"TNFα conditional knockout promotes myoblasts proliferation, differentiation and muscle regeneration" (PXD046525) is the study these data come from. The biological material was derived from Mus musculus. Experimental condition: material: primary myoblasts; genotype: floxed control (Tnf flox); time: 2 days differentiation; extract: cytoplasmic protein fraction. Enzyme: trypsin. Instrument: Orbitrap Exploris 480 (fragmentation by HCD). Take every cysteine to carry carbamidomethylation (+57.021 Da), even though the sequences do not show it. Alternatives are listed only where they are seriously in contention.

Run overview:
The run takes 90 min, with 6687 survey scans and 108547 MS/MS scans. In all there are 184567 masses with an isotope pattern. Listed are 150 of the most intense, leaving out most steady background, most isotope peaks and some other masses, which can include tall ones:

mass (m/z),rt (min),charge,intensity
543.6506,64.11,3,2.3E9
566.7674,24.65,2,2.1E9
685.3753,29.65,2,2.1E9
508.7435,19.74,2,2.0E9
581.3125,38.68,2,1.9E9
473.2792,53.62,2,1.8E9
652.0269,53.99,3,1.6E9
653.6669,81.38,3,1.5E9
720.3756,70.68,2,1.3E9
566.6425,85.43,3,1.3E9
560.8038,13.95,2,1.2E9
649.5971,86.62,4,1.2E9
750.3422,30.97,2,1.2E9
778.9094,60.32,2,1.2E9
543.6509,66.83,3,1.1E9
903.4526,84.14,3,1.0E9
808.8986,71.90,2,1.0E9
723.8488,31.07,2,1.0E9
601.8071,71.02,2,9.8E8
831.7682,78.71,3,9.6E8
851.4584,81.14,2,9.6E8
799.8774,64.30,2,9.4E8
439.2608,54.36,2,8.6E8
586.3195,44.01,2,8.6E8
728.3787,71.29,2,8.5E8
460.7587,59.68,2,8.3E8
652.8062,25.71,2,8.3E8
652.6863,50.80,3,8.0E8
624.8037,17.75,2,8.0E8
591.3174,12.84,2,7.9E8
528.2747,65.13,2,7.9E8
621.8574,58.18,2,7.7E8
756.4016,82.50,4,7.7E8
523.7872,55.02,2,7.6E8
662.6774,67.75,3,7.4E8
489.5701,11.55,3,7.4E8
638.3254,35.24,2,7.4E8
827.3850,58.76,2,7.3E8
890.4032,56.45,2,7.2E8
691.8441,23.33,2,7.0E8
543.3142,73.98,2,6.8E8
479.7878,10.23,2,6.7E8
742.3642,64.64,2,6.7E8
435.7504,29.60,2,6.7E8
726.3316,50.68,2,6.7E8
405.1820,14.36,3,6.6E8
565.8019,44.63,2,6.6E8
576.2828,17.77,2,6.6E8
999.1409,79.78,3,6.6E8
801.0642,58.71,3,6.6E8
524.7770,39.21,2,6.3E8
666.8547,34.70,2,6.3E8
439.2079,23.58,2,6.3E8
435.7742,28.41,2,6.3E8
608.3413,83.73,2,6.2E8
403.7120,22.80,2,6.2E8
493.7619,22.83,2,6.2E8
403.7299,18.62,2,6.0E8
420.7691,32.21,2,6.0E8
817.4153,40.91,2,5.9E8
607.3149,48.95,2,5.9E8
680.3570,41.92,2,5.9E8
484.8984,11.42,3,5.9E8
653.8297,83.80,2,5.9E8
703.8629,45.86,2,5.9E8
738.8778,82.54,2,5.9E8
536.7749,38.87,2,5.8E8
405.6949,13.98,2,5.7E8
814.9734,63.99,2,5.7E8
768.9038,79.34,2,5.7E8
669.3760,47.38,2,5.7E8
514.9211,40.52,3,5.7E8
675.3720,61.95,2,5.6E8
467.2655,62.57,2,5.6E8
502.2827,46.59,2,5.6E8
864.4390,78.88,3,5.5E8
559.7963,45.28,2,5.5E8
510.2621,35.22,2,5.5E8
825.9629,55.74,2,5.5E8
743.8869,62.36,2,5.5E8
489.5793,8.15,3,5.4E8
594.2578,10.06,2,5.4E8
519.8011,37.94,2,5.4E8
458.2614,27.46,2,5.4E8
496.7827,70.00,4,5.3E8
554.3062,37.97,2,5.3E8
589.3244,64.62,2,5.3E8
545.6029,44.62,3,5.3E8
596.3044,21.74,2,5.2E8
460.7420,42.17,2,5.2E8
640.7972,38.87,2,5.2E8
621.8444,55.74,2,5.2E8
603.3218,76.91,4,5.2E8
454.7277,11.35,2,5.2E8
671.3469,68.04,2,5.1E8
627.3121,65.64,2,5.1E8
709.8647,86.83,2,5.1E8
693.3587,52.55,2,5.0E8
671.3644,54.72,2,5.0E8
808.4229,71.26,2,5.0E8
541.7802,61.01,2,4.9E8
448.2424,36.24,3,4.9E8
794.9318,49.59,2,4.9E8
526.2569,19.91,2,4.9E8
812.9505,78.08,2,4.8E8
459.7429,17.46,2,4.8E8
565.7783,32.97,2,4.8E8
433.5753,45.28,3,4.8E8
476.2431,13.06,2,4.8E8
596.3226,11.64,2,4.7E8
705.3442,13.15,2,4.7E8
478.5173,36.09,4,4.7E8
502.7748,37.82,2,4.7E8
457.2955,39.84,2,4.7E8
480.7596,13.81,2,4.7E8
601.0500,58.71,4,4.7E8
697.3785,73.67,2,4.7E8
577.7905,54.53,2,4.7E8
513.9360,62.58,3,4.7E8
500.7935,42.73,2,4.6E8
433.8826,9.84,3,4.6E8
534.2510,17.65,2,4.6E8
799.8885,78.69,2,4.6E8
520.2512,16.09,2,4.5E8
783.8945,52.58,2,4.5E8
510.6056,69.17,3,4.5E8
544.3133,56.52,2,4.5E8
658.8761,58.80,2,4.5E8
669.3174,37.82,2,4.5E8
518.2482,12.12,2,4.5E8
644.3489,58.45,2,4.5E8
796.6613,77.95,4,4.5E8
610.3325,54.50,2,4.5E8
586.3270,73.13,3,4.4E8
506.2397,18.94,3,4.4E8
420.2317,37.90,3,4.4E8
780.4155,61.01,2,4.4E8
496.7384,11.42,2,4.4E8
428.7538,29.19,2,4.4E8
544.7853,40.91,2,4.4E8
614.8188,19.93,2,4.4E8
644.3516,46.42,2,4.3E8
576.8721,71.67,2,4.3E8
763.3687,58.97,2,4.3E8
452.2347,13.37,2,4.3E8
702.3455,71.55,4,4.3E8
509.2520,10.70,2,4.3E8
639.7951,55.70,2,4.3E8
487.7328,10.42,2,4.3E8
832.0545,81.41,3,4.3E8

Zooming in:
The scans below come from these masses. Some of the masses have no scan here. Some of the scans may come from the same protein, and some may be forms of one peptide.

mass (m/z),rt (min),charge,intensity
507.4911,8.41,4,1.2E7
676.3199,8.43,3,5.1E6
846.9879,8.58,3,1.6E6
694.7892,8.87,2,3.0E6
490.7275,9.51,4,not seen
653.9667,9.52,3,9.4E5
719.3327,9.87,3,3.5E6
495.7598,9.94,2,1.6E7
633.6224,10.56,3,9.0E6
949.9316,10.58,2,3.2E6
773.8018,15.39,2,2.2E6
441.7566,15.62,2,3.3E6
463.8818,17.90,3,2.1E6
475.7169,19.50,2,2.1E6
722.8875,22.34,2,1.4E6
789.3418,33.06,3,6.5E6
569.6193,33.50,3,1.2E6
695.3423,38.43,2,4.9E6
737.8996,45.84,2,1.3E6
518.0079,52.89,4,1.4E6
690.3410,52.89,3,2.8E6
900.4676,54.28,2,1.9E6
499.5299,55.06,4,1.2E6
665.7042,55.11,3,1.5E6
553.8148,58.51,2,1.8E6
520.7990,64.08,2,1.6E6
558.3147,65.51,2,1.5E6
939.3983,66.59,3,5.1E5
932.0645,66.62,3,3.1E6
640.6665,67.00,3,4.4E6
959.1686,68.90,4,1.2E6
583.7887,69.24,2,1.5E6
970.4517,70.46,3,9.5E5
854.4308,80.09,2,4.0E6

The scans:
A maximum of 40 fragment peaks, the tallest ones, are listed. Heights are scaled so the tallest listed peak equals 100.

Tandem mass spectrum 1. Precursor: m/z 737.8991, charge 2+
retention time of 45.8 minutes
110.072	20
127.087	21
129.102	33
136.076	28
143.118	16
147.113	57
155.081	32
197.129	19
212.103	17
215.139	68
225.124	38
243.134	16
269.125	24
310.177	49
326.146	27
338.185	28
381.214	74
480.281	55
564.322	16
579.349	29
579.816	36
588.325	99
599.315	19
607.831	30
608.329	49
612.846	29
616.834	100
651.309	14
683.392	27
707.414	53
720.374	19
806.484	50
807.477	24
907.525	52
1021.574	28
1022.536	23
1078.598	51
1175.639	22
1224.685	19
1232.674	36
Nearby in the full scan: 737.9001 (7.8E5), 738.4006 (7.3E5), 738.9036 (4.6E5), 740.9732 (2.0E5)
Ion assignments:
* 147.11 = y1 +K
* 310.18 = y2 +Y
* 381.21 = y3 +A
* 480.28 = y4 +V
* 579.35 = y5 +V
* 707.41 = y6 +Q
* 806.48 = y7 +V
* 907.53 = y8 +T
* 1021.57 = y9 +N
* 1078.60 = y10 +G
* 1175.64 = y11 +P
* 588.33 = y11 2+
* 1232.67 = y12 +G
* 616.83 = y12 2+
* 243.13 = b2 +EL
* 129.10 = y1-H2O
* 579.82 = y11-NH3 2+
* 607.83 = y12-H2O 2+
* 608.33 = y12-NH3 2+
* 225.12 = b2-H2O
* 651.31 = b7-H2O
* 215.14 = a2
* 127.09 = GP-CO internal
* 155.08 = GP internal
* 212.10 = GPG internal
* 269.13 = PGN internal
* 326.15 = GPGN internal
* 136.08 = Imm-Y
Leading candidate: ELGPGNTVQVVAYK (99%)
Protein: Major facilitator superfamily domain-containing protein 3 (Mfsd3, Q5U419)

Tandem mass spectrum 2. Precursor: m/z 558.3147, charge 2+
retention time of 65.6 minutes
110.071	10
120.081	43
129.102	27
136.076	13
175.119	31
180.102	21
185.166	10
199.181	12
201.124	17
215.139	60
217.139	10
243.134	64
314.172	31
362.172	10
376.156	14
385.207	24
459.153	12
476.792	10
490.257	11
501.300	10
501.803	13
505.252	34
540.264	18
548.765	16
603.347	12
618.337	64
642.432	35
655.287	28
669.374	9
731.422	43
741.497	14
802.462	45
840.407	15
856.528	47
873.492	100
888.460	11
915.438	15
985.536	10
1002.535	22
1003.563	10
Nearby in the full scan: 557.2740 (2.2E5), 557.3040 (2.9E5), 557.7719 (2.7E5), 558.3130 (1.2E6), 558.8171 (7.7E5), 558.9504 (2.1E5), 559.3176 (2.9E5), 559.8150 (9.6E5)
Ion assignments:
* 175.12 = y1 +R
* 505.25 = y4 +SGW
* 618.34 = y5 +L
* 731.42 = y6 +I
* 802.46 = y7 +A
* 873.49 = y8 +A
* 1002.54 = y9 +E
* 243.13 = b2 +LE
* 314.17 = b3 +A
* 385.21 = b4 +A
* 215.14 = a2
* 201.12 = LS internal
Leading candidate: LEAAILSGWR (99%)
Protein: F-box only protein 4 (Fbxo4, Q8CHQ0)

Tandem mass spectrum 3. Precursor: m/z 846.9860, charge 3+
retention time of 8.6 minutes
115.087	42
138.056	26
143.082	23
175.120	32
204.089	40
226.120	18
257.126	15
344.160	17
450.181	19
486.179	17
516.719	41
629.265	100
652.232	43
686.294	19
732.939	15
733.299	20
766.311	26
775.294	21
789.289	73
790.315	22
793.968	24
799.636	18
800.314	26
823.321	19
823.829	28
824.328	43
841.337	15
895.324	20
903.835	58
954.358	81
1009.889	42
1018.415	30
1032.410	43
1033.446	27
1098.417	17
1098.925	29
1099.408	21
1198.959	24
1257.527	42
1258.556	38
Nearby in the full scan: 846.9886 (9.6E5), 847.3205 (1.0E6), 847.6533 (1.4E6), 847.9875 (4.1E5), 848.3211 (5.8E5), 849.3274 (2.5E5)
Ion assignments:
* 175.12 = y1 +R
* 450.18 = y3 +CD
* 652.23 = y5 +SD
* 789.29 = y6 +H
* 1032.41 = y9 +GSV
* 516.72 = y9 2+
* 1257.53 = y11 +PQ
* 629.27 = y11 2+
* 686.29 = y12 2+ +N
* 766.31 = y13 2+ +C
* 823.83 = y14 2+ +D
* 903.84 = y15 2+ +C
* 954.36 = y16 2+ +T
* 1098.42 = y18 2+ +CQ
* 1198.96 = y21 2+ +GGS
* 799.64 = y21 3+
* 143.08 = b2 +AA
* 257.13 = b4 +GG
* 344.16 = b5 +S
* 733.30 = b8 +CQT
* 895.32 = y15-NH3 2+
* 1009.89 = y17-NH3 2+
* 486.18 = b6-H2O
* 115.09 = a2
* 226.12 = PQ internal
* 824.33 = y14 2+ 13C
* 1098.93 = y18 2+ 13C
Leading candidate: AAGGSCQTCDCNPQGSVHSDCDR (99%)
Protein: Laminin subunit alpha-1 (Lama1, P19137)

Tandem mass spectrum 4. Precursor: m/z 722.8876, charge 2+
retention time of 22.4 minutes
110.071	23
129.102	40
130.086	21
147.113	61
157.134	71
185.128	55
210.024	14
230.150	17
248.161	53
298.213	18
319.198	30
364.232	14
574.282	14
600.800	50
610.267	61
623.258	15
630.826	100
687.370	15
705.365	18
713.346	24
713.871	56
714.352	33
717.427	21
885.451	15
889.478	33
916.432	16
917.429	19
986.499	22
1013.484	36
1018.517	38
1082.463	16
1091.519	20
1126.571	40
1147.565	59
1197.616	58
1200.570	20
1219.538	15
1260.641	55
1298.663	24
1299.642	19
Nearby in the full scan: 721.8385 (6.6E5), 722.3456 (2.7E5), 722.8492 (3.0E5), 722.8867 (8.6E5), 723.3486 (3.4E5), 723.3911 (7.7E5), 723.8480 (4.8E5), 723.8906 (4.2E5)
Ion assignments:
* 147.11 = y1 +K
* 248.16 = y2 +T
* 319.20 = y3 +A
* 717.43 = y6 +REI
* 889.48 = y8 +GD
* 1018.52 = y9 +E
* 1147.57 = y10 +E
* 574.28 = y10 2+
* 1260.64 = y11 +I
* 630.83 = y11 2+
* 687.37 = y12 2+ +I
* 185.13 = b2 +AI
* 298.21 = b3 +I
* 1013.48 = b9
* 1126.57 = b10 +I
* 1197.62 = b11 +A
* 1298.66 = b12 +T
* 129.10 = y1-H2O
* 130.09 = y1-NH3
* 230.15 = y2-H2O
* 157.13 = a2
Leading candidate: AIIEEGDREIATK (99%)
Protein: DnaJ heat shock protein family (Hsp40) member C13 (Dnajc13, D4AFX7)

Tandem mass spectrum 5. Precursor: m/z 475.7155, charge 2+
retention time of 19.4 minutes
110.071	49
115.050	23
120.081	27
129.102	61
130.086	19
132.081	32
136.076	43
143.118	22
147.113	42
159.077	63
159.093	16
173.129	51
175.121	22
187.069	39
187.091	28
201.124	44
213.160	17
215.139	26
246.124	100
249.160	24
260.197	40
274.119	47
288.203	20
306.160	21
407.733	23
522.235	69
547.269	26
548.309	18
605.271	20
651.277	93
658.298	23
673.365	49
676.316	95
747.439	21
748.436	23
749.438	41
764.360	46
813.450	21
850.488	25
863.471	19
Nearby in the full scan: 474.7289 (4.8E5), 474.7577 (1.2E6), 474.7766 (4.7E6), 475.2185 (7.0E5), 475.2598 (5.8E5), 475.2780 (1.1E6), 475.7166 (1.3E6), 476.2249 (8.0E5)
Ion assignments:
* 175.12 = y1 +R
* 306.16 = y2 +M
* 522.24 = y4 +SE
* 651.28 = y5 +E
* 764.36 = y6 +L
* 187.07 = b2 +DA
* 159.08 = a2
Leading candidate: DALESEMR (99%)
Protein: DnaJ heat shock protein family (Hsp40) member C13 (Dnajc13, D4AFX7)

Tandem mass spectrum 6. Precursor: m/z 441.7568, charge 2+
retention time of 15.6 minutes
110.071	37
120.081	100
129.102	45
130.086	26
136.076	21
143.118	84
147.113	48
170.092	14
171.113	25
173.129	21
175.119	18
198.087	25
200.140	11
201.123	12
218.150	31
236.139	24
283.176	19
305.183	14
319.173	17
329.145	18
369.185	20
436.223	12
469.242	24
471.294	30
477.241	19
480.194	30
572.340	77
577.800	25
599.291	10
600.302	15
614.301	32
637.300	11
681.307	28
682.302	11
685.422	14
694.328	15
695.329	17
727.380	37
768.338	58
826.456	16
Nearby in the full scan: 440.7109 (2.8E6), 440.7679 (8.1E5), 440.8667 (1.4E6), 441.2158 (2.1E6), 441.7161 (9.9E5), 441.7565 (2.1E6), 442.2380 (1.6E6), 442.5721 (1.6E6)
Ion assignments:
* 147.11 = y1 +K
* 218.15 = y2 +A
* 471.29 = y5 +GPV
* 572.34 = y6 +T
* 685.42 = y7 +I
* 198.09 = b3 +GS[Dehydrated]A
* 469.24 = b6 +ITG
* 129.10 = y1-H2O
* 130.09 = y1-NH3
* 200.14 = y2-H2O
* 201.12 = y2-NH3
* 170.09 = a3
Leading candidate: GS[Dehydrated]AITGPVAK (85%)
Protein: Large ribosomal subunit protein uL14 (Rpl23, P62830)

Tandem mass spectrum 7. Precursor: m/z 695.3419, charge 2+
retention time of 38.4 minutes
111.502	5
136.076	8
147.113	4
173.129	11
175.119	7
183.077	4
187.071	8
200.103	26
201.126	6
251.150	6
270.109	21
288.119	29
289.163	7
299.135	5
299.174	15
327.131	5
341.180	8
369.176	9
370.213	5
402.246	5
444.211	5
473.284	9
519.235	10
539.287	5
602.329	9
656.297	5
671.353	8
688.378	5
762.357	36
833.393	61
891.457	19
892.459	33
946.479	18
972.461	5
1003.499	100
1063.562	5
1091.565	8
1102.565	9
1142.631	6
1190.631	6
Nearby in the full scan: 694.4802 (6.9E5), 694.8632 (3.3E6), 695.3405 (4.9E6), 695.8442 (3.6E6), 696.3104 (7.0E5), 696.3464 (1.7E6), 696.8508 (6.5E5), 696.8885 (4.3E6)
Ion assignments:
* 175.12 = y1 +R
* 289.16 = y2 +N
* 402.25 = y3 +I
* 473.28 = y4 +A
* 602.33 = y5 +E
* 762.36 = y6 +C
* 833.39 = y7 +A
* 946.48 = y8 +L
* 1003.50 = y9 +G
* 1102.57 = y10 +V
* 187.07 = b2 +AD
* 288.12 = b3 +T
* 444.21 = b5 +VG
* 270.11 = b3-H2O
* 369.18 = b4-H2O
* 539.29 = b6-H2O
* 173.13 = TV-CO internal
* 201.13 = TV internal
* 299.17 = AIN internal
Leading candidate: ADTVGLACEAINR (99%)
Protein: DnaJ heat shock protein family (Hsp40) member C13 (Dnajc13, D4AFX7)

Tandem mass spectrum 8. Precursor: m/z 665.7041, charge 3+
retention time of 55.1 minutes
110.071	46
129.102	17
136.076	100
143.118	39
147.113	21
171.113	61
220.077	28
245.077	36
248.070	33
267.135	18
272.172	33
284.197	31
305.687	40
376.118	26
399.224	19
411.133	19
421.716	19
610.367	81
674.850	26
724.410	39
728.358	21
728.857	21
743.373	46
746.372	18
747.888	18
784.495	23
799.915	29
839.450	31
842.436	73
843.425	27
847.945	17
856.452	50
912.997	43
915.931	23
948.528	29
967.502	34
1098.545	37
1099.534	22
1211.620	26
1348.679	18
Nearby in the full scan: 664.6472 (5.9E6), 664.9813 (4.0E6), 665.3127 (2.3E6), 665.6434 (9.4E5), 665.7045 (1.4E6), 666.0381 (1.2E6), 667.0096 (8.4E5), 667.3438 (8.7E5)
Ion assignments:
* 272.17 = y2 +PR
* 610.37 = y5 +PQL
* 305.69 = y5 2+
* 724.41 = y6 +N
* 967.50 = y8 +QD
* 1098.55 = y9 +M
* 1211.62 = y10 +I
* 1348.68 = y11 +H
* 674.85 = y11 2+
* 743.37 = y12 2+ +H
* 799.92 = y13 2+ +L
* 856.45 = y14 2+ +L
* 913.00 = y15 2+ +I
* 948.53 = y16 2+ +A
* 171.11 = b2 +VA
* 284.20 = b3 +I
* 847.95 = y14-NH3 2+
* 143.12 = a2
* 110.07 = Imm-H
Leading candidate: VAILLHHIMQDNPQLPR (99%)
Protein: DnaJ heat shock protein family (Hsp40) member C13 (Dnajc13, D4AFX7)

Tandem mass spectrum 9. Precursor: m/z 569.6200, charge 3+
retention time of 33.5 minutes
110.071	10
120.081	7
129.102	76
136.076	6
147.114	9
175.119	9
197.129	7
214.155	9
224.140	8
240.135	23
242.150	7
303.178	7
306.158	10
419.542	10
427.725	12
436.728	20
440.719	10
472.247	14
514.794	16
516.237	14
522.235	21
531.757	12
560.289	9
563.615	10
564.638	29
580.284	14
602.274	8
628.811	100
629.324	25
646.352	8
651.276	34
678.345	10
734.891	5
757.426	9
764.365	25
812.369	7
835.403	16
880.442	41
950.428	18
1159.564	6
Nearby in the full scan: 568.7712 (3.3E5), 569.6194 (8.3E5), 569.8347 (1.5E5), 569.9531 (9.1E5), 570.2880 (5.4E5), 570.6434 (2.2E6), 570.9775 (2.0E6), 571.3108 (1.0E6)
Relative to scan 5, this peptide measures about 756.42 Da heavier. Recurring here: that scan's y1, y2, y4, y5 and y6.
Ion assignments:
* 175.12 = y1 +R
* 306.16 = y2 +M
* 522.24 = y4 +SE
* 651.28 = y5 +E
* 764.37 = y6 +L
* 835.40 = y7 +A
* 950.43 = y8 +D
* 516.24 = b4
* 629.32 = b5 +L
* 757.43 = b6 +K
* 436.73 = b7 2+ +D
* 472.25 = b8 2+ +A
* 427.73 = b7-H2O 2+
* 563.62 = p-H2O 3+
Leading candidate: TREELKDALESEMR (99%)
Protein: DnaJ heat shock protein family (Hsp40) member C13 (Dnajc13, D4AFX7)

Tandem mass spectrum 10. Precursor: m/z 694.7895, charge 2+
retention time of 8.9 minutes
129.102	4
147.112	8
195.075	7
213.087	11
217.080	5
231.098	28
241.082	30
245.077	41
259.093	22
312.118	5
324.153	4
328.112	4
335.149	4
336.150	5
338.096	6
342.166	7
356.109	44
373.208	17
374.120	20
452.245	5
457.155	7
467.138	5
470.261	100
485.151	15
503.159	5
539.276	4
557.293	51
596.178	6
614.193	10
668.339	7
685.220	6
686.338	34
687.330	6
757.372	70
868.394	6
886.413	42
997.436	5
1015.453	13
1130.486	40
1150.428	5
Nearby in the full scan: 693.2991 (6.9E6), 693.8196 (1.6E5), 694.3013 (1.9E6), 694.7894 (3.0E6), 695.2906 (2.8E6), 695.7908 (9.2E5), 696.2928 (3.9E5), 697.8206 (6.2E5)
Ion assignments:
* 147.11 = y1 +K
* 373.21 = y3 +PE
* 470.26 = y4 +P
* 557.29 = y5 +S
* 686.34 = y6 +E
* 757.37 = y7 +A
* 886.41 = y8 +E
* 1015.45 = y9 +E
* 1130.49 = y10 +D
* 259.09 = b2 +EE
* 374.12 = b3 +D
* 503.16 = b4 +E
* 129.10 = y1-H2O
* 452.25 = y4-H2O
* 539.28 = y5-H2O
* 997.44 = y9-H2O
* 241.08 = b2-H2O
* 356.11 = b3-H2O
* 485.15 = b4-H2O
* 614.19 = b5-H2O
* 231.10 = a2
* 217.08 = ES internal
* 245.08 = ED internal
* 324.15 = PPE internal
Leading candidate: EEDEEAESPPEK (99%)
Protein: Nuclear ubiquitous casein and cyclin-dependent kinase substrate 1 (Nucks1, Q80XU3)

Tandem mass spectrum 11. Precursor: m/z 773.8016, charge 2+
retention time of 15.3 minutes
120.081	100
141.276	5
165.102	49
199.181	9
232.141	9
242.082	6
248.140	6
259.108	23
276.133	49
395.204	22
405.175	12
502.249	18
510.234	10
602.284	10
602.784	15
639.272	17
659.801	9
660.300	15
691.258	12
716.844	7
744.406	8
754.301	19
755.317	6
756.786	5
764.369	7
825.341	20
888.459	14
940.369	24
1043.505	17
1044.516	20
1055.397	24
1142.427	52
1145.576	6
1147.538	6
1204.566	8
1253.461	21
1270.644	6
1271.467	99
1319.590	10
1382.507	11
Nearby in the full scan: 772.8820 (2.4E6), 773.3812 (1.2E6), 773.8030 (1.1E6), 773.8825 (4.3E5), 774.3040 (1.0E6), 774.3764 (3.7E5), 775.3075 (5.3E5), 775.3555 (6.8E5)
Ion assignments:
* 232.14 = y2 +GR
* 395.20 = y3 +Y
* 510.23 = y4 +D
* 639.27 = y5 +E
* 754.30 = y6 +D
* 825.34 = y7 +A
* 940.37 = y8 +D
* 1055.40 = y9 +D
* 1142.43 = y10 +S
* 1271.47 = y11 +E
* 276.13 = b2 +FQ
* 405.18 = b3 +E
* 1253.46 = y11-H2O
* 1382.51 = y12-NH3
* 691.26 = y12-H2O 2+
* 259.11 = b2-NH3
* 248.14 = a2
* 120.08 = Imm-F
Leading candidate: FQESDDADEDYGR (99%)
Protein: Nuclear ubiquitous casein and cyclin-dependent kinase substrate 1 (Nucks1, Q80XU3)

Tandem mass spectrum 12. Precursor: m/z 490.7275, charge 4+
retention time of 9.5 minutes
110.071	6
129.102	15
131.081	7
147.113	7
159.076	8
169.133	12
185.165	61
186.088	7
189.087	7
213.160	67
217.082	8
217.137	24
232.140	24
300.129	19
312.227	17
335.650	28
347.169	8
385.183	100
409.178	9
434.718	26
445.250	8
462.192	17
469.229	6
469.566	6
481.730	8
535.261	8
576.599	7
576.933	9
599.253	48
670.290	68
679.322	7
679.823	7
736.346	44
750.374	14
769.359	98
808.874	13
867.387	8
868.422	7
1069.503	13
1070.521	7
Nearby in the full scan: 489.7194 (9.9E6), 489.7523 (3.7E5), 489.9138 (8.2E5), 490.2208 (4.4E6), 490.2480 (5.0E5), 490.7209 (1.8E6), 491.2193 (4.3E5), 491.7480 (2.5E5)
Ion assignments:
* 147.11 = y1 +K
* 1069.50 = y10
* 535.26 = y10 2+
* 679.32 = y12 2+ +CK
* 808.87 = y14 2+ +CV
* 159.08 = b2 +AS
* 129.10 = y1-H2O
* 131.08 = a2
* 110.07 = Imm-H
* 679.82 = y12 2+ 13C
Leading candidate: ASGQCVCKPGATGLHCEK (90%)
Protein: Laminin subunit alpha-1 (Lama1, P19137)

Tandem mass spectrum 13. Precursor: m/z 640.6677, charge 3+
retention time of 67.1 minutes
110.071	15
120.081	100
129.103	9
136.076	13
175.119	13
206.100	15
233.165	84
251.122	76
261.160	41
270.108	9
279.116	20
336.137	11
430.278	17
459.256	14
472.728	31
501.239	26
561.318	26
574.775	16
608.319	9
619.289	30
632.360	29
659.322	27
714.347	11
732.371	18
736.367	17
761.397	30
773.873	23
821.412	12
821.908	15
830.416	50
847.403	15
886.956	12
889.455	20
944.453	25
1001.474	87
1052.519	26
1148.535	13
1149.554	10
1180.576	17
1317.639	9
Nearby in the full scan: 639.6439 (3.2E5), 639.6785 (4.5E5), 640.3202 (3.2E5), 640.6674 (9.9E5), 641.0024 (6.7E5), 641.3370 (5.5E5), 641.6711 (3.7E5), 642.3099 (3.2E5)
Ion assignments:
* 175.12 = y1 +R
* 430.28 = y4 +AAL
* 561.32 = y5 +M
* 632.36 = y6 +A
* 761.40 = y7 +E
* 889.46 = y8 +Q
* 1052.52 = y9 +Y
* 1180.58 = y10 +Q
* 1317.64 = y11 +H
* 659.32 = y11 2+
* 773.87 = y13 2+ +TQ
* 830.42 = y14 2+ +L
* 886.96 = y15 2+ +L
* 261.16 = b2 +FL
* 714.35 = y12-H2O 2+
* 821.41 = y14-H2O 2+
* 821.91 = y14-NH3 2+
* 233.17 = a2
* 110.07 = Imm-H
* 120.08 = Imm-F
* 136.08 = Imm-Y
Leading candidate: FLLTQHQYQEAMAALR (99%)
Protein: Solute carrier family 2, facilitated glucose transporter member 8 (Slc2a8, Q9JIF3)

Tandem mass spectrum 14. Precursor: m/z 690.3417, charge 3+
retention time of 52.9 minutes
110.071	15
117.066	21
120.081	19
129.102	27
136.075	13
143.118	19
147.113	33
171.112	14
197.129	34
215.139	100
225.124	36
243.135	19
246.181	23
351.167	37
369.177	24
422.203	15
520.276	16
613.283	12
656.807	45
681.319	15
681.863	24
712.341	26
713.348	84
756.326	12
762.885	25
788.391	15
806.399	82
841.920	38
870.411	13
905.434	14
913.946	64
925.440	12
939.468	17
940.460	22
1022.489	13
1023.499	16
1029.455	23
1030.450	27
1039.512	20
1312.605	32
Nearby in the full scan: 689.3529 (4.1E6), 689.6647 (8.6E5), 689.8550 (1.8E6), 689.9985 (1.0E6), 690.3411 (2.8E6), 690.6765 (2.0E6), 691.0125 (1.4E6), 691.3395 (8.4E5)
Ion assignments:
* 147.11 = y1 +K
* 246.18 = y2 +V
* 788.39 = y6
* 925.44 = y7 +H
* 613.28 = y9 2+ +WN
* 1312.61 = y10 +S
* 656.81 = y10 2+
* 713.35 = y11 2+ +I
* 762.89 = y12 2+ +V
* 806.40 = y13 2+ +S
* 841.92 = y14 2+ +A
* 913.95 = y16 2+ +GS
* 243.14 = b2 +EL
* 129.10 = y1-H2O
* 905.43 = y16-NH3 2+
* 225.12 = b2-H2O
* 369.18 = b4-H2O
* 215.14 = a2
* 143.12 = LG-CO internal
* 171.11 = LG internal
* 110.07 = Imm-H
* 120.08 = Imm-F
Leading candidate: ELGSASVISWNHHEFEVK (99%)
Protein: DnaJ heat shock protein family (Hsp40) member C13 (Dnajc13, D4AFX7)

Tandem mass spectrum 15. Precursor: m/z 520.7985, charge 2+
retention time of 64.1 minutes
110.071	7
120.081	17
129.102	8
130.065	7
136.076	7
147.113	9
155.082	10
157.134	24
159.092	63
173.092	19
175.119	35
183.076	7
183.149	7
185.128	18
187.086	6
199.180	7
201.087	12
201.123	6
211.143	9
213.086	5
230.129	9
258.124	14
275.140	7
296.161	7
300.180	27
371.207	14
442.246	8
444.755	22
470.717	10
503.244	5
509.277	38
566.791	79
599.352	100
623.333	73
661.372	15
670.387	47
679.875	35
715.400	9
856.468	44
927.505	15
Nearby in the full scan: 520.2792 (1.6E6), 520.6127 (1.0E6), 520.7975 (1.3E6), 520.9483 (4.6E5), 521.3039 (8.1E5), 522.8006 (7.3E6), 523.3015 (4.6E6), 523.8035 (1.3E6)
Ion assignments:
* 175.12 = y1 +R
* 599.35 = y5
* 300.18 = y5 2+
* 670.39 = y6 +A
* 856.47 = y7 +W
* 927.51 = y8 +A
* 185.13 = b2 +LA
* 371.21 = b3 +W
* 442.25 = b4 +A
* 157.13 = a2
* 183.15 = PL-CO internal
* 211.14 = PL internal
* 230.13 = AW-CO internal
* 258.12 = AW internal
* 159.09 = Imm-W
Leading candidate: LAWAPLVDR (99%)
Protein: Major facilitator superfamily domain-containing protein 3 (Mfsd3, Q5U419)

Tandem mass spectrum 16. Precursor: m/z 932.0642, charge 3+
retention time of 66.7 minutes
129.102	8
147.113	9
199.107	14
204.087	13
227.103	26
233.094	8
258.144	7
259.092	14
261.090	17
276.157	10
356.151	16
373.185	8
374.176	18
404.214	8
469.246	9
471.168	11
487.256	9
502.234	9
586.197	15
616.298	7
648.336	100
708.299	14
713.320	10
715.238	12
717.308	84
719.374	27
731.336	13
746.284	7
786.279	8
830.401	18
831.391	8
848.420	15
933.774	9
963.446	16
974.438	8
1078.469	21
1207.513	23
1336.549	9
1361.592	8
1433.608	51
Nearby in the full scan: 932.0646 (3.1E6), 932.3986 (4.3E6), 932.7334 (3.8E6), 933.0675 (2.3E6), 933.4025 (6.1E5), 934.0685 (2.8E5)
Ion assignments:
* 147.11 = y1 +K
* 276.16 = y2 +E
* 404.21 = y3 +Q
* 648.34 = y5 +PF
* 719.37 = y6 +A
* 848.42 = y7 +E
* 963.45 = y8 +D
* 1078.47 = y9 +D
* 1207.51 = y10 +E
* 1336.55 = y11 +E
* 1433.61 = y12 +P
* 717.31 = y12 2+
* 261.09 = b2 +EM
* 374.18 = b3 +L
* 487.26 = b4 +L
* 616.30 = b5 +E
* 731.34 = b6 +D
* 830.40 = b7 +V
* 974.44 = b9 +GS
* 1361.59 = b12 +EEE
* 129.10 = y1-H2O
* 258.14 = y2-H2O
* 831.39 = y7-NH3
* 708.30 = y12-H2O 2+
* 469.25 = b4-H2O
* 713.32 = b6-H2O
* 233.09 = a2
* 199.11 = EP-CO internal
* 227.10 = EP internal
* 259.09 = EE internal
* 373.19 = PFQ internal
* 502.23 = PFQE internal
* 586.20 = PEEDD internal
* 715.24 = PEEDDE internal
Leading candidate: EMLLEDVGSEEEPEEDDEAPFQEK (99%)
Protein: Nuclear ubiquitous casein and cyclin-dependent kinase substrate 1 (Nucks1, Q80XU3)

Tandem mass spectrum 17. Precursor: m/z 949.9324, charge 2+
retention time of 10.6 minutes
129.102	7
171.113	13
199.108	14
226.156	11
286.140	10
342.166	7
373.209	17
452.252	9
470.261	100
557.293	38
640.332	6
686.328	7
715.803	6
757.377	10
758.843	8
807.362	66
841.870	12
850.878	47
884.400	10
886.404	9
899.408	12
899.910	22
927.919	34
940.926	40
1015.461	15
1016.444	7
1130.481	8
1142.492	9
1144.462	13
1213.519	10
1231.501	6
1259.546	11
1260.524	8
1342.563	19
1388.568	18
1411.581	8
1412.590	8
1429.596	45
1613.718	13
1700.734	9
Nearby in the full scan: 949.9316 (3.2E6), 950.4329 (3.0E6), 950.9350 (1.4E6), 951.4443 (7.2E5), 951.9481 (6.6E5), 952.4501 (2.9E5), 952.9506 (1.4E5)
Compared with scan 10, the neutral mass is about 510.29 Da heavier. Shared peaks include that scan's y3, y4, y5, y6, y7, y8, y9 and y10. Moved by the same mass: that scan's b3 to 884.40 (b8 here).
Ion assignments:
* 373.21 = y3 +PEK
* 470.26 = y4 +P
* 557.29 = y5 +S
* 686.33 = y6 +E
* 757.38 = y7 +A
* 886.40 = y8 +E
* 1015.46 = y9 +E
* 1130.48 = y10 +D
* 1388.57 = y12 +EE
* 758.84 = y13 2+ +K
* 1613.72 = y14 +P
* 807.36 = y14 2+
* 1700.73 = y15 +S
* 850.88 = y15 2+
* 899.41 = y16 2+ +P
* 199.11 = b2 +TP
* 286.14 = b3 +S
* 640.33 = b6 +PKE
* 884.40 = b8 +ED
* 1142.49 = b10 +EE
* 1213.52 = b11 +A
* 1342.56 = b12 +E
* 1429.60 = b13 +S
* 129.10 = y1-H2O
* 452.25 = y4-H2O
* 841.87 = y15-H2O 2+
* 1411.58 = b13-H2O
* 171.11 = a2
* 940.93 = p-H2O 2+
* 226.16 = PK internal
* 899.91 = y16 2+ 13C
* 1412.59 = b13-H2O 13C
Leading candidate: TPSPKEEDEEAESPPEK (99%)
Protein: Nuclear ubiquitous casein and cyclin-dependent kinase substrate 1 (Nucks1, Q80XU3)

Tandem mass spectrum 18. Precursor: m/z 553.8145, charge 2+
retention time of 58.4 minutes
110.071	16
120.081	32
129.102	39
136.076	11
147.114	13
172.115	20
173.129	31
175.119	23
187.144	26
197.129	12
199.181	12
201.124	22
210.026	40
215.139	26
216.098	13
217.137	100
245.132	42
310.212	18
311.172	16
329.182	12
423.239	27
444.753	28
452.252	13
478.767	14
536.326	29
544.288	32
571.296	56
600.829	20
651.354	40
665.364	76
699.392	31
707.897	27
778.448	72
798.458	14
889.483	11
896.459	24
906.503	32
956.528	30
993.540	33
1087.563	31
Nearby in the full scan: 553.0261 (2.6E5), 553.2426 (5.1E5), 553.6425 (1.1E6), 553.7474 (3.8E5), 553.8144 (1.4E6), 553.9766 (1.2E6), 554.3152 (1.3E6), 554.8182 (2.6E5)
Ion assignments:
* 175.12 = y1 +R
* 423.24 = y3 +TF
* 665.36 = y5 +EI
* 778.45 = y6 +L
* 906.50 = y7 +Q
* 993.54 = y8 +S
* 201.12 = b2 +LS
* 329.18 = b3 +Q
* 889.48 = y7-NH3
* 444.75 = y7-H2O 2+
* 311.17 = b3-H2O
* 173.13 = a2
* 120.08 = Imm-F
Leading candidate: LSQLEITFR (99%)
Protein: ATP-binding cassette sub-family E member 1 (Abce1, P61222)

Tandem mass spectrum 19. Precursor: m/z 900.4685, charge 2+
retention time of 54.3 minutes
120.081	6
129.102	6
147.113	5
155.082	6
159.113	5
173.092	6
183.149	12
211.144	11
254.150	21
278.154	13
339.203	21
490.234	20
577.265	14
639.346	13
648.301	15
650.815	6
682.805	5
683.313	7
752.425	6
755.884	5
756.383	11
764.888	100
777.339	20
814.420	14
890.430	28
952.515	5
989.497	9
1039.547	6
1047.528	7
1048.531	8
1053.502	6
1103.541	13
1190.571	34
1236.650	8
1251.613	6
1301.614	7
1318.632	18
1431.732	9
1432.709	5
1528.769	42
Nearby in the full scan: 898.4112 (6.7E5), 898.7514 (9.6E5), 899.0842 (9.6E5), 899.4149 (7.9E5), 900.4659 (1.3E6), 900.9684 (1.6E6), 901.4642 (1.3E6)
Ion assignments:
* 147.11 = y1 +K
* 278.15 = y2 +M
* 490.23 = y4 +PD
* 577.27 = y5 +S
* 648.30 = y6 +A
* 777.34 = y7 +E
* 890.43 = y8 +I
* 989.50 = y9 +V
* 1103.54 = y10 +N
* 1190.57 = y11 +S
* 1318.63 = y12 +Q
* 1528.77 = y14 +PL
* 764.89 = y14 2+
* 814.42 = y15 2+ +V
* 173.09 = b2 +AT
* 129.10 = y1-H2O
* 1301.61 = y12-NH3
* 650.82 = y12-H2O 2+
* 755.88 = y14-H2O 2+
* 155.08 = b2-H2O
* 254.15 = b3-H2O
* 183.15 = PL-CO internal
* 211.14 = PL internal
* 339.20 = PLQ internal
* 639.35 = PLQSNV internal
Leading candidate: ATVPLQSNVIEASPDMK (99%)
Protein: DnaJ heat shock protein family (Hsp40) member C13 (Dnajc13, D4AFX7)

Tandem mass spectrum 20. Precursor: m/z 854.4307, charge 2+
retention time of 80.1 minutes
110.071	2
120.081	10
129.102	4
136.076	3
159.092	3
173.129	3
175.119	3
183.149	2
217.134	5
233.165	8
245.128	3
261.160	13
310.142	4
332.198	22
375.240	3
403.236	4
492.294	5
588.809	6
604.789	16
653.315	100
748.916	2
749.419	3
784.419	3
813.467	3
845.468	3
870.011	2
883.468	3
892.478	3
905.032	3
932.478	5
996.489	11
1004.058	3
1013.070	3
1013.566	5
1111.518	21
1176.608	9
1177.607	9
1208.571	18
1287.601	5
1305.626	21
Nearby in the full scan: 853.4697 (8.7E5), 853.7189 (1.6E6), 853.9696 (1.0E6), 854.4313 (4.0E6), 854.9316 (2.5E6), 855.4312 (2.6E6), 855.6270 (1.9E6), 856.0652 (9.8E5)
Ion assignments:
* 175.12 = y1 +R
* 492.29 = y4 +AVF
* 996.49 = y9
* 1111.52 = y10 +N[Deamidated]
* 1208.57 = y11 +P
* 604.79 = y11 2+
* 1305.63 = y12 +P
* 653.32 = y12 2+
* 261.16 = b2 +FL
* 332.20 = b3 +A
* 403.24 = b4 +A
* 1287.60 = b13
* 233.17 = a2
* 375.24 = a4
* 310.14 = PPN[Deamidated] internal
* 120.08 = Imm-F
Leading candidate: FLAAPPN[Deamidated]GNFADAVFR (98%)
Protein: DnaJ heat shock protein family (Hsp40) member C13 (Dnajc13, D4AFX7)

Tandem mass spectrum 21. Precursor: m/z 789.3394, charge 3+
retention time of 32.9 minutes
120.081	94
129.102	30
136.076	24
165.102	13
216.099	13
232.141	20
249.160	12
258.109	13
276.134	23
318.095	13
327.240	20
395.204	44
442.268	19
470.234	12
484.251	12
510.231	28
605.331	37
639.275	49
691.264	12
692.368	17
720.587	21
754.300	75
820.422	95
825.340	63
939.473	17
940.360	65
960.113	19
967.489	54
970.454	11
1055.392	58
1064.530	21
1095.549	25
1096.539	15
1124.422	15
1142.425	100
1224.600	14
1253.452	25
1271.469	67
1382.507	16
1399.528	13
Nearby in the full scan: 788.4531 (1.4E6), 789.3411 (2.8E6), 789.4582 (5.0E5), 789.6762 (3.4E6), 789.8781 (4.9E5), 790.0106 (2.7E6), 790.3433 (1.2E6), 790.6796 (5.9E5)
Compared with scan 11, the neutral mass is about 819.41 Da heavier. The peaks in common include that scan's y4, y5, y6, y7, y8, y9, y10 and y11. Shifted by that mass: that scan's b2 to 1095.55 (b9 here), b3 to 1224.60 (b10 here).
Ion assignments:
* 232.14 = y2 +GR
* 395.20 = y3 +Y
* 510.23 = y4 +D
* 639.28 = y5 +E
* 754.30 = y6 +D
* 825.34 = y7 +A
* 940.36 = y8 +D
* 1055.39 = y9 +D
* 1142.43 = y10 +S
* 1271.47 = y11 +E
* 1399.53 = y12 +Q
* 327.24 = b3 +KVV
* 442.27 = b4 +D
* 605.33 = b5 +Y
* 692.37 = b6 +S
* 820.42 = b7 +Q
* 967.49 = b8 +F
* 484.25 = b8 2+
* 1095.55 = b9 +Q
* 1224.60 = b10 +E
* 1124.42 = y10-H2O
* 1253.45 = y11-H2O
* 1382.51 = y12-NH3
* 691.26 = y12-H2O 2+
* 216.10 = SQ internal
* 258.11 = QE internal
* 276.13 = QF internal
* 318.10 = SDD internal
* 120.08 = Imm-F
* 136.08 = Imm-Y
Leading candidate: KVVDYSQFQESDDADEDYGR (99%)
Protein: Nuclear ubiquitous casein and cyclin-dependent kinase substrate 1 (Nucks1, Q80XU3)

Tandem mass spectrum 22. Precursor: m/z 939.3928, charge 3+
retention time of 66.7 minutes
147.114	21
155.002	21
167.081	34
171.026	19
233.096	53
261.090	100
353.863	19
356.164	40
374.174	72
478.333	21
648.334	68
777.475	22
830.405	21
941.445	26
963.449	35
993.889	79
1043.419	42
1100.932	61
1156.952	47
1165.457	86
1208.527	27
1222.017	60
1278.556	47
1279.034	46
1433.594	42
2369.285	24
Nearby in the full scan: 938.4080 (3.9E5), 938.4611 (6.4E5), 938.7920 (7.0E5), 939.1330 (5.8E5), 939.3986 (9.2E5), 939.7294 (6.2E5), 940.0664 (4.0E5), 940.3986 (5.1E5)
Ion assignments:
* 147.11 = y1 +K
* 648.33 = y5
* 963.45 = y8 +DEA
* 1433.59 = y12
* 993.89 = y17 2+
* 1043.42 = y18 2+ +V
* 1100.93 = y19 2+ +D
* 1165.46 = y20 2+ +E
* 1222.02 = y21 2+ +L
* 1278.56 = y22 2+ +L
* 261.09 = b2 +EM
* 374.17 = b3 +L
* 830.41 = b7
* 1156.95 = y20-NH3 2+
* 356.16 = b3-H2O
* 233.10 = a2
Leading candidate: EMLLEDVGSEEEPEEDDEAPFQEK, carrying a sodium ion in place of a proton (+21.982 Da) at an undetermined site (40%)
Protein: Nuclear ubiquitous casein and cyclin-dependent kinase substrate 1 (Nucks1, Q80XU3), if the peptide is right

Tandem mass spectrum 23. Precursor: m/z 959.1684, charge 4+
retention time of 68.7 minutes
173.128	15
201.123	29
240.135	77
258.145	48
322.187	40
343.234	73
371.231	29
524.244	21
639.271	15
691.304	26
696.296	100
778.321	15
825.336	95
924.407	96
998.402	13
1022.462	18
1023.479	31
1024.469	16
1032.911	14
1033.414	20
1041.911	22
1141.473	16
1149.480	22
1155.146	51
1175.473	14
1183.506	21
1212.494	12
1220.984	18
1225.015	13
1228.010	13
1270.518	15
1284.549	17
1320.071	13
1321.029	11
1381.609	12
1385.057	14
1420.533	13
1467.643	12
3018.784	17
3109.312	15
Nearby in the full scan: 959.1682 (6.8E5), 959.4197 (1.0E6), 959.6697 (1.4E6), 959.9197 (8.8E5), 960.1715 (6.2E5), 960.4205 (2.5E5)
Ion assignments:
* 322.19 = y2 +FR
* 524.24 = y4 +SD
* 639.27 = y5 +D
* 696.30 = y6 +G
* 825.34 = y7 +E
* 924.41 = y8 +V
* 1023.48 = y9 +V
* 1183.51 = y10 +C
* 1284.55 = y11 +T
* 1381.61 = y12 +P
* 691.30 = y12 2+
* 1022.46 = y18 2+
* 1155.15 = y30 3+
* 201.12 = b2 +VT
* 258.15 = b3 +G
* 371.23 = b4 +L
* 240.14 = b3-H2O
* 173.13 = a2
* 343.23 = a4
Leading candidate: VTGLPGDCTPCTCPHHPPFSFSPTCVVEGDSDFR (90%)
Protein: Laminin subunit alpha-1 (Lama1, P19137)

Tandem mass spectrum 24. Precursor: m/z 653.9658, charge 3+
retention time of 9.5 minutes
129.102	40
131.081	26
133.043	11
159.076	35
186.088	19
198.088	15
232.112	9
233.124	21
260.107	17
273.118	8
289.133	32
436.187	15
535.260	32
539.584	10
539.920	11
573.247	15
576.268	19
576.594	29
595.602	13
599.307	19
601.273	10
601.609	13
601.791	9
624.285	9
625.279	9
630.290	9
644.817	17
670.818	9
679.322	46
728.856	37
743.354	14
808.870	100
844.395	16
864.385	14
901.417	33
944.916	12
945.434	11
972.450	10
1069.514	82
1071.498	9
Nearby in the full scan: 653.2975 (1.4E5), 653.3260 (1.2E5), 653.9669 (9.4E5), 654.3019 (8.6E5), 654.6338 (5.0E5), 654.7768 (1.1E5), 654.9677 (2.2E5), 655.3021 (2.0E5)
The same neutral mass as scan 12, at another charge and at about the same time. Shared peaks include scan 12's b2, y10, y10 2+, y12 2+ and y14 2+.
Ion assignments:
* 436.19 = y3 +CEK
* 573.25 = y4 +H
* 743.35 = y6 +GL
* 844.40 = y7 +T
* 972.45 = y9 +GA
* 1069.51 = y10 +P
* 535.26 = y10 2+
* 599.31 = y11 2+ +K
* 679.32 = y12 2+ +C
* 728.86 = y13 2+ +V
* 808.87 = y14 2+ +C
* 901.42 = y16 2+ +GQ
* 601.27 = y16 3+
* 944.92 = y17 2+ +S
* 630.29 = y17 3+
* 159.08 = b2 +AS
* 129.10 = y1-H2O
* 670.82 = y12-NH3 2+
* 864.39 = y15-NH3 2+
* 198.09 = b3-H2O
* 131.08 = a2
* 186.09 = GQ internal
* 232.11 = CV-CO internal
* 260.11 = CV internal
* 273.12 = SGQ internal
* 289.13 = CK internal
* 133.04 = Imm-C(cam)
* 601.61 = y16 3+ 13C
Leading candidate: ASGQCVCKPGATGLHCEK (99%)
Protein: Laminin subunit alpha-1 (Lama1, P19137)

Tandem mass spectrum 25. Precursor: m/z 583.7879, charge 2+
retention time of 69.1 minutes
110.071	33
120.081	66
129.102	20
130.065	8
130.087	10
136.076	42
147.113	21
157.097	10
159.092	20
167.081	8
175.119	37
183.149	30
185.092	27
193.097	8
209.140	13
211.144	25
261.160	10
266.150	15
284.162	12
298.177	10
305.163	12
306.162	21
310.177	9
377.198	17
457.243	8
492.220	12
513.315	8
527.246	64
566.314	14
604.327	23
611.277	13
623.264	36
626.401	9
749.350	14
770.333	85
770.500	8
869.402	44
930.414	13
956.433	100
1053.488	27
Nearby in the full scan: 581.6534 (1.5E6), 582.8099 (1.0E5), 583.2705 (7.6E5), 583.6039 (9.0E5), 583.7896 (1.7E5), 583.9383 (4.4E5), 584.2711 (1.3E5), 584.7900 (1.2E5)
Ion assignments:
* 175.12 = y1 +R
* 306.16 = y2 +M
* 377.20 = y3 +A
* 492.22 = y4 +D
* 623.26 = y5 +M
* 770.33 = y6 +F
* 869.40 = y7 +V
* 956.43 = y8 +S
* 1053.49 = y9 +P
* 527.25 = y9 2+
* 211.14 = b2 +LP
* 298.18 = b3 +S
* 183.15 = a2
* 157.10 = PS-CO internal
* 167.08 = PS-H2O internal
* 185.09 = PS internal
* 266.15 = PSV-H2O internal
* 284.16 = PSV internal
* 120.08 = Imm-F
Leading candidate: LPSVFMDAMR (99%)
Protein: DnaJ heat shock protein family (Hsp40) member C13 (Dnajc13, D4AFX7)

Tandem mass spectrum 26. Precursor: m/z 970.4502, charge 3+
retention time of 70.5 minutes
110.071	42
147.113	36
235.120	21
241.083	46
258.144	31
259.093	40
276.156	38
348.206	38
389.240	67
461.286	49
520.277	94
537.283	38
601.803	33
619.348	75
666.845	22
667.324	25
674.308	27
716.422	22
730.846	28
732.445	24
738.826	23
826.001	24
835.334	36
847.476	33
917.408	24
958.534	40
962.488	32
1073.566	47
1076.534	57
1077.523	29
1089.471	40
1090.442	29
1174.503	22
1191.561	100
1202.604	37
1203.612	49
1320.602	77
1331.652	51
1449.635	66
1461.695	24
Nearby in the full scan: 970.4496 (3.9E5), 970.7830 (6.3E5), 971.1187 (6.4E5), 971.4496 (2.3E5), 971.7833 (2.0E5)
Ion assignments:
* 147.11 = y1 +K
* 276.16 = y2 +E
* 389.24 = y3 +L
* 520.28 = y4 +M
* 619.35 = y5 +V
* 732.45 = y6 +I
* 962.49 = y8 +DD
* 1076.53 = y9 +N
* 1191.56 = y10 +D
* 1320.60 = y11 +E
* 1449.64 = y12 +E
* 348.21 = b3 +IPH
* 461.29 = b4 +I
* 716.42 = b7 +PGT
* 958.53 = b9 +LE
* 1073.57 = b10 +D
* 537.28 = b10 2+
* 1202.60 = b11 +E
* 601.80 = b11 2+
* 1331.65 = b12 +E
* 730.85 = b13 2+ +E
* 917.41 = b16 2+ +EED
* 1089.47 = b19 2+ +NDD
* 258.14 = y2-H2O
* 235.12 = PH internal
* 241.08 = EE-H2O internal
* 259.09 = EE internal
* 110.07 = Imm-H
* 1203.61 = b11 13C
Leading candidate: IPHIPGTLEDEEEEEDNDDIVMLEK (99%)
Protein: Lon protease homolog 2, peroxisomal (Lonp2, Q9DBN5)

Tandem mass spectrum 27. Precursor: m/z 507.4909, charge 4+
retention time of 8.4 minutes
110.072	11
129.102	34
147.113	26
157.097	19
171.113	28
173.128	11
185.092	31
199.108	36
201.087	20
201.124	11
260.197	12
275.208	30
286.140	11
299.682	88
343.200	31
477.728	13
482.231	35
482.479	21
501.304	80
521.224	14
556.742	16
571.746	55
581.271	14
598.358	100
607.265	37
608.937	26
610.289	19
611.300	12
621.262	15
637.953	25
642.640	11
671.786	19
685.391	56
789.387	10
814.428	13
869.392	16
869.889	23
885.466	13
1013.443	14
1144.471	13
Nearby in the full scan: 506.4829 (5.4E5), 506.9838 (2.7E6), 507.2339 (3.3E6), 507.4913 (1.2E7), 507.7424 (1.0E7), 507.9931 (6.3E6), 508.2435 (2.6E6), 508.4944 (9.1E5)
Against scan 17, the neutral mass is about 128.08 Da heavier. The peaks in common include scan 17's b2 and b3. Shifted by that mass: that scan's y3 to 501.30 (y4 here), y4 to 598.36 (y5 here), y5 to 685.39 (y6 here), y6 to 814.43 (y7 here), y7 to 885.47 (y8 here).
Ion assignments:
* 147.11 = y1 +K
* 275.21 = y2 +K
* 501.30 = y4 +PE
* 598.36 = y5 +P
* 299.68 = y5 2+
* 685.39 = y6 +S
* 343.20 = y6 2+
* 814.43 = y7 +E
* 885.47 = y8 +A
* 581.27 = y15 3+
* 610.29 = y16 3+ +S
* 642.64 = y17 3+ +P
* 482.23 = y17 4+
* 199.11 = b2 +TP
* 286.14 = b3 +S
* 1013.44 = b9
* 571.75 = b10 2+ +E
* 607.27 = b11 2+ +A
* 671.79 = b12 2+ +E
* 129.10 = y1-H2O
* 171.11 = a2
* 157.10 = PS-CO internal
* 185.09 = PS internal
* 201.09 = EA internal
* 482.48 = y17 4+ 13C
Leading candidate: TPSPKEEDEEAESPPEKK (99%)
Protein: Nuclear ubiquitous casein and cyclin-dependent kinase substrate 1 (Nucks1, Q80XU3)

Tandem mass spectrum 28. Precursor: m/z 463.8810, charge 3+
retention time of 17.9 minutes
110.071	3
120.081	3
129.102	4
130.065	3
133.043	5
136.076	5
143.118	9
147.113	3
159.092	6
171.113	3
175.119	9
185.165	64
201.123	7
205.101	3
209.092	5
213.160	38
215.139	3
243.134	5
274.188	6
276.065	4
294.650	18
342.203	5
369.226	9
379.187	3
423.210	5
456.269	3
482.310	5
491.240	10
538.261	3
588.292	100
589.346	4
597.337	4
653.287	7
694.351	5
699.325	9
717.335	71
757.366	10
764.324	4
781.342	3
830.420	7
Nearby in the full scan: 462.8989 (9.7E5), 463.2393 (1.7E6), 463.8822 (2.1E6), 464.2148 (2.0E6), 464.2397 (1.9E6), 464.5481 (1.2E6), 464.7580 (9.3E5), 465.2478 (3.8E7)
Ion assignments:
* 175.12 = y1 +R
* 538.26 = y4 +EFS
* 653.29 = y5 +D
* 781.34 = y6 +Q
* 423.21 = b3 +RHE
* 764.32 = y6-NH3
* 110.07 = Imm-H
* 120.08 = Imm-F
* 159.09 = Imm-W
Leading candidate: RHEWQDEFSR (90%)
Protein: F-box only protein 4 (Fbxo4, Q8CHQ0)

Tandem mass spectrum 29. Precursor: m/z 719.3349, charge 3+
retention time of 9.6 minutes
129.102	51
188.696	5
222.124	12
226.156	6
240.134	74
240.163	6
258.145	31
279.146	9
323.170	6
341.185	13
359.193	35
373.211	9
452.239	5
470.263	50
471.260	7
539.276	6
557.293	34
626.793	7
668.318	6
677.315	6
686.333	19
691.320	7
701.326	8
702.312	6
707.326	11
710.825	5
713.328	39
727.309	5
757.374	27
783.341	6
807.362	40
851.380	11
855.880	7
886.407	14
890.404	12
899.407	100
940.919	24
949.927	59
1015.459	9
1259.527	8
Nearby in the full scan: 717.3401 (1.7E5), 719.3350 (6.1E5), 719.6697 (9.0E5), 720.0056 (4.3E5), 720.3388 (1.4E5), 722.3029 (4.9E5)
Against scan 17, this peptide measures about 257.13 Da heavier. Shared peaks include that scan's y4, y5, y6, y7, y8, y9, y14 2+ and y16 2+.
Ion assignments:
* 373.21 = y3 +PEK
* 470.26 = y4 +P
* 557.29 = y5 +S
* 279.15 = y5 2+
* 686.33 = y6 +E
* 757.37 = y7 +A
* 886.41 = y8 +E
* 1015.46 = y9 +E
* 1259.53 = y11 +ED
* 807.36 = y14 2+ +PKE
* 899.41 = y16 2+ +PS
* 949.93 = y17 2+ +T
* 258.15 = b2 +EK
* 359.19 = b3 +T
* 940.92 = b17 2+
* 129.10 = y1-H2O
* 539.28 = y5-H2O
* 668.32 = y6-H2O
* 890.40 = y16-H2O 2+
* 240.13 = b2-H2O
* 341.19 = b3-H2O
* 626.79 = b11-H2O 2+
* 691.32 = b12-H2O 2+
* 727.31 = b13-NH3 2+
* 713.33 = p-H2O 3+
* 226.16 = PK internal
Leading candidate: EKTPSPKEEDEEAESPPEK (99%)
Protein: Nuclear ubiquitous casein and cyclin-dependent kinase substrate 1 (Nucks1, Q80XU3)

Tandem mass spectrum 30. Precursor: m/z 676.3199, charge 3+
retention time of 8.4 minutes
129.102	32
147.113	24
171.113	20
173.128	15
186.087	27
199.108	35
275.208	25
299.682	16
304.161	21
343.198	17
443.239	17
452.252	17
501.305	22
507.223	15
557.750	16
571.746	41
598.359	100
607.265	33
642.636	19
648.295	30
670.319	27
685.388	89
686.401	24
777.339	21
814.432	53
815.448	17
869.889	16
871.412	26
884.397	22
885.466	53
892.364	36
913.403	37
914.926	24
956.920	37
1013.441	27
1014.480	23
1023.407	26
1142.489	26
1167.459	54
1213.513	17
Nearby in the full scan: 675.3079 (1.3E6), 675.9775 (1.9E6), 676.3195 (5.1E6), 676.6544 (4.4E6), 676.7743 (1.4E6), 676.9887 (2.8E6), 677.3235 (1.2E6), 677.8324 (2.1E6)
Same neutral mass as scan 27, at another charge and at about the same time. Recurring here: that scan's y4, y5, y5 2+, y6, y6 2+, y7, y8 and y17 3+.
Ion assignments:
* 147.11 = y1 +K
* 275.21 = y2 +K
* 501.31 = y4 +PE
* 598.36 = y5 +P
* 299.68 = y5 2+
* 685.39 = y6 +S
* 343.20 = y6 2+
* 814.43 = y7 +E
* 885.47 = y8 +A
* 443.24 = y8 2+
* 871.41 = y15 2+
* 914.93 = y16 2+ +S
* 642.64 = y17 3+ +P
* 199.11 = b2 +TP
* 884.40 = b8
* 1013.44 = b9 +E
* 507.22 = b9 2+
* 1142.49 = b10 +E
* 571.75 = b10 2+
* 1213.51 = b11 +A
* 607.27 = b11 2+
* 129.10 = y1-H2O
* 171.11 = a2
* 670.32 = p-H2O 3+
* 452.25 = PPEK internal
Leading candidate: TPSPKEEDEEAESPPEKK (99%)
Protein: Nuclear ubiquitous casein and cyclin-dependent kinase substrate 1 (Nucks1, Q80XU3)

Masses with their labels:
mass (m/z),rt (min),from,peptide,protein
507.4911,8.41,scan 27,TPSPKEEDEEAESPPEKK,Nucks1
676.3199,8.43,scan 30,TPSPKEEDEEAESPPEKK,Nucks1
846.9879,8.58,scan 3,AAGGSCQTCDCNPQGSVHSDCDR,Lama1
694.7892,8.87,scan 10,EEDEEAESPPEK,Nucks1
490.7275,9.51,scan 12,ASGQCVCKPGATGLHCEK,Lama1
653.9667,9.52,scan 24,ASGQCVCKPGATGLHCEK,Lama1
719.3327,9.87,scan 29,EKTPSPKEEDEEAESPPEK,Nucks1
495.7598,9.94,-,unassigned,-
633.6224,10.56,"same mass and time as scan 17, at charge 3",TPSPKEEDEEAESPPEK,Nucks1
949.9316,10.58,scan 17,TPSPKEEDEEAESPPEK,Nucks1
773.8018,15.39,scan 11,FQESDDADEDYGR,Nucks1
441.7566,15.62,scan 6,GS[Dehydrated]AITGPVAK,Rpl23
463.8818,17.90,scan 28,RHEWQDEFSR,Fbxo4
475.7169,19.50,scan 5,DALESEMR,Dnajc13
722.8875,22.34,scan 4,AIIEEGDREIATK,Dnajc13
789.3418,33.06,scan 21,KVVDYSQFQESDDADEDYGR,Nucks1
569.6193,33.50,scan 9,TREELKDALESEMR,Dnajc13
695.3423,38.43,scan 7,ADTVGLACEAINR,Dnajc13
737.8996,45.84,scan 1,ELGPGNTVQVVAYK,Mfsd3
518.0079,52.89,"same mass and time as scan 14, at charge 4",ELGSASVISWNHHEFEVK,Dnajc13
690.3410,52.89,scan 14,ELGSASVISWNHHEFEVK,Dnajc13
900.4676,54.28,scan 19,ATVPLQSNVIEASPDMK,Dnajc13
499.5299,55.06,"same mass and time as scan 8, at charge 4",VAILLHHIMQDNPQLPR,Dnajc13
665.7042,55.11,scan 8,VAILLHHIMQDNPQLPR,Dnajc13
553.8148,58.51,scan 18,LSQLEITFR,Abce1
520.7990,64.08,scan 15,LAWAPLVDR,Mfsd3
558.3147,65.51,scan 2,LEAAILSGWR,Fbxo4
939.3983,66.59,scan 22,EMLLEDVGSEEEPEEDDEAPFQEK with a sodium ion in place of a proton (+21.982 Da); the site is not settled (only a guess),"Nucks1, if the peptide is right"
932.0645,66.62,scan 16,EMLLEDVGSEEEPEEDDEAPFQEK,Nucks1
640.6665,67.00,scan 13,FLLTQHQYQEAMAALR,Slc2a8
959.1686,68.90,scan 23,VTGLPGDCTPCTCPHHPPFSFSPTCVVEGDSDFR,Lama1
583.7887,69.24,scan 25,LPSVFMDAMR,Dnajc13
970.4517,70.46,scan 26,IPHIPGTLEDEEEEEDNDDIVMLEK,Lonp2
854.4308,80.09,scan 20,FLAAPPN[Deamidated]GNFADAVFR,Dnajc13

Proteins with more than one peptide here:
- Scans 1 and 15: 2 peptides of Major facilitator superfamily domain-containing protein 3 (Mfsd3, Q5U419). These scans cover residues 54-62 and 131-144 of its 412 residues.
- Scans 2 and 28: 2 peptides of F-box only protein 4 (Fbxo4, Q8CHQ0). These scans cover residues 21-30 and 298-307 of its 385 residues.
- Scans 3, 12, 23 and 24: 3 peptides of Laminin subunit alpha-1 (Lama1, P19137). These scans cover residues 1449-1482 and 1508-1548 of its 3083 residues.
- Scans 4, 5, 7, 8, 9, 14, 19, 20 and 25: 9 peptides of DnaJ heat shock protein family (Hsp40) member C13 (Dnajc13, D4AFX7). These scans cover residues 361-376, 587-599, 785-798, 805-822, 958-974, 1107-1123, 1905-1914 and 2108-2120 of its 2248 residues.
- Scans 10, 11, 16, 17, 21, 27, 29 and 30: 7 peptides of Nuclear ubiquitous casein and cyclin-dependent kinase substrate 1 (Nucks1, Q80XU3). These scans cover residues 9-28, 105-128 and 200-219 of its 234 residues. Scan 22 may belong here too.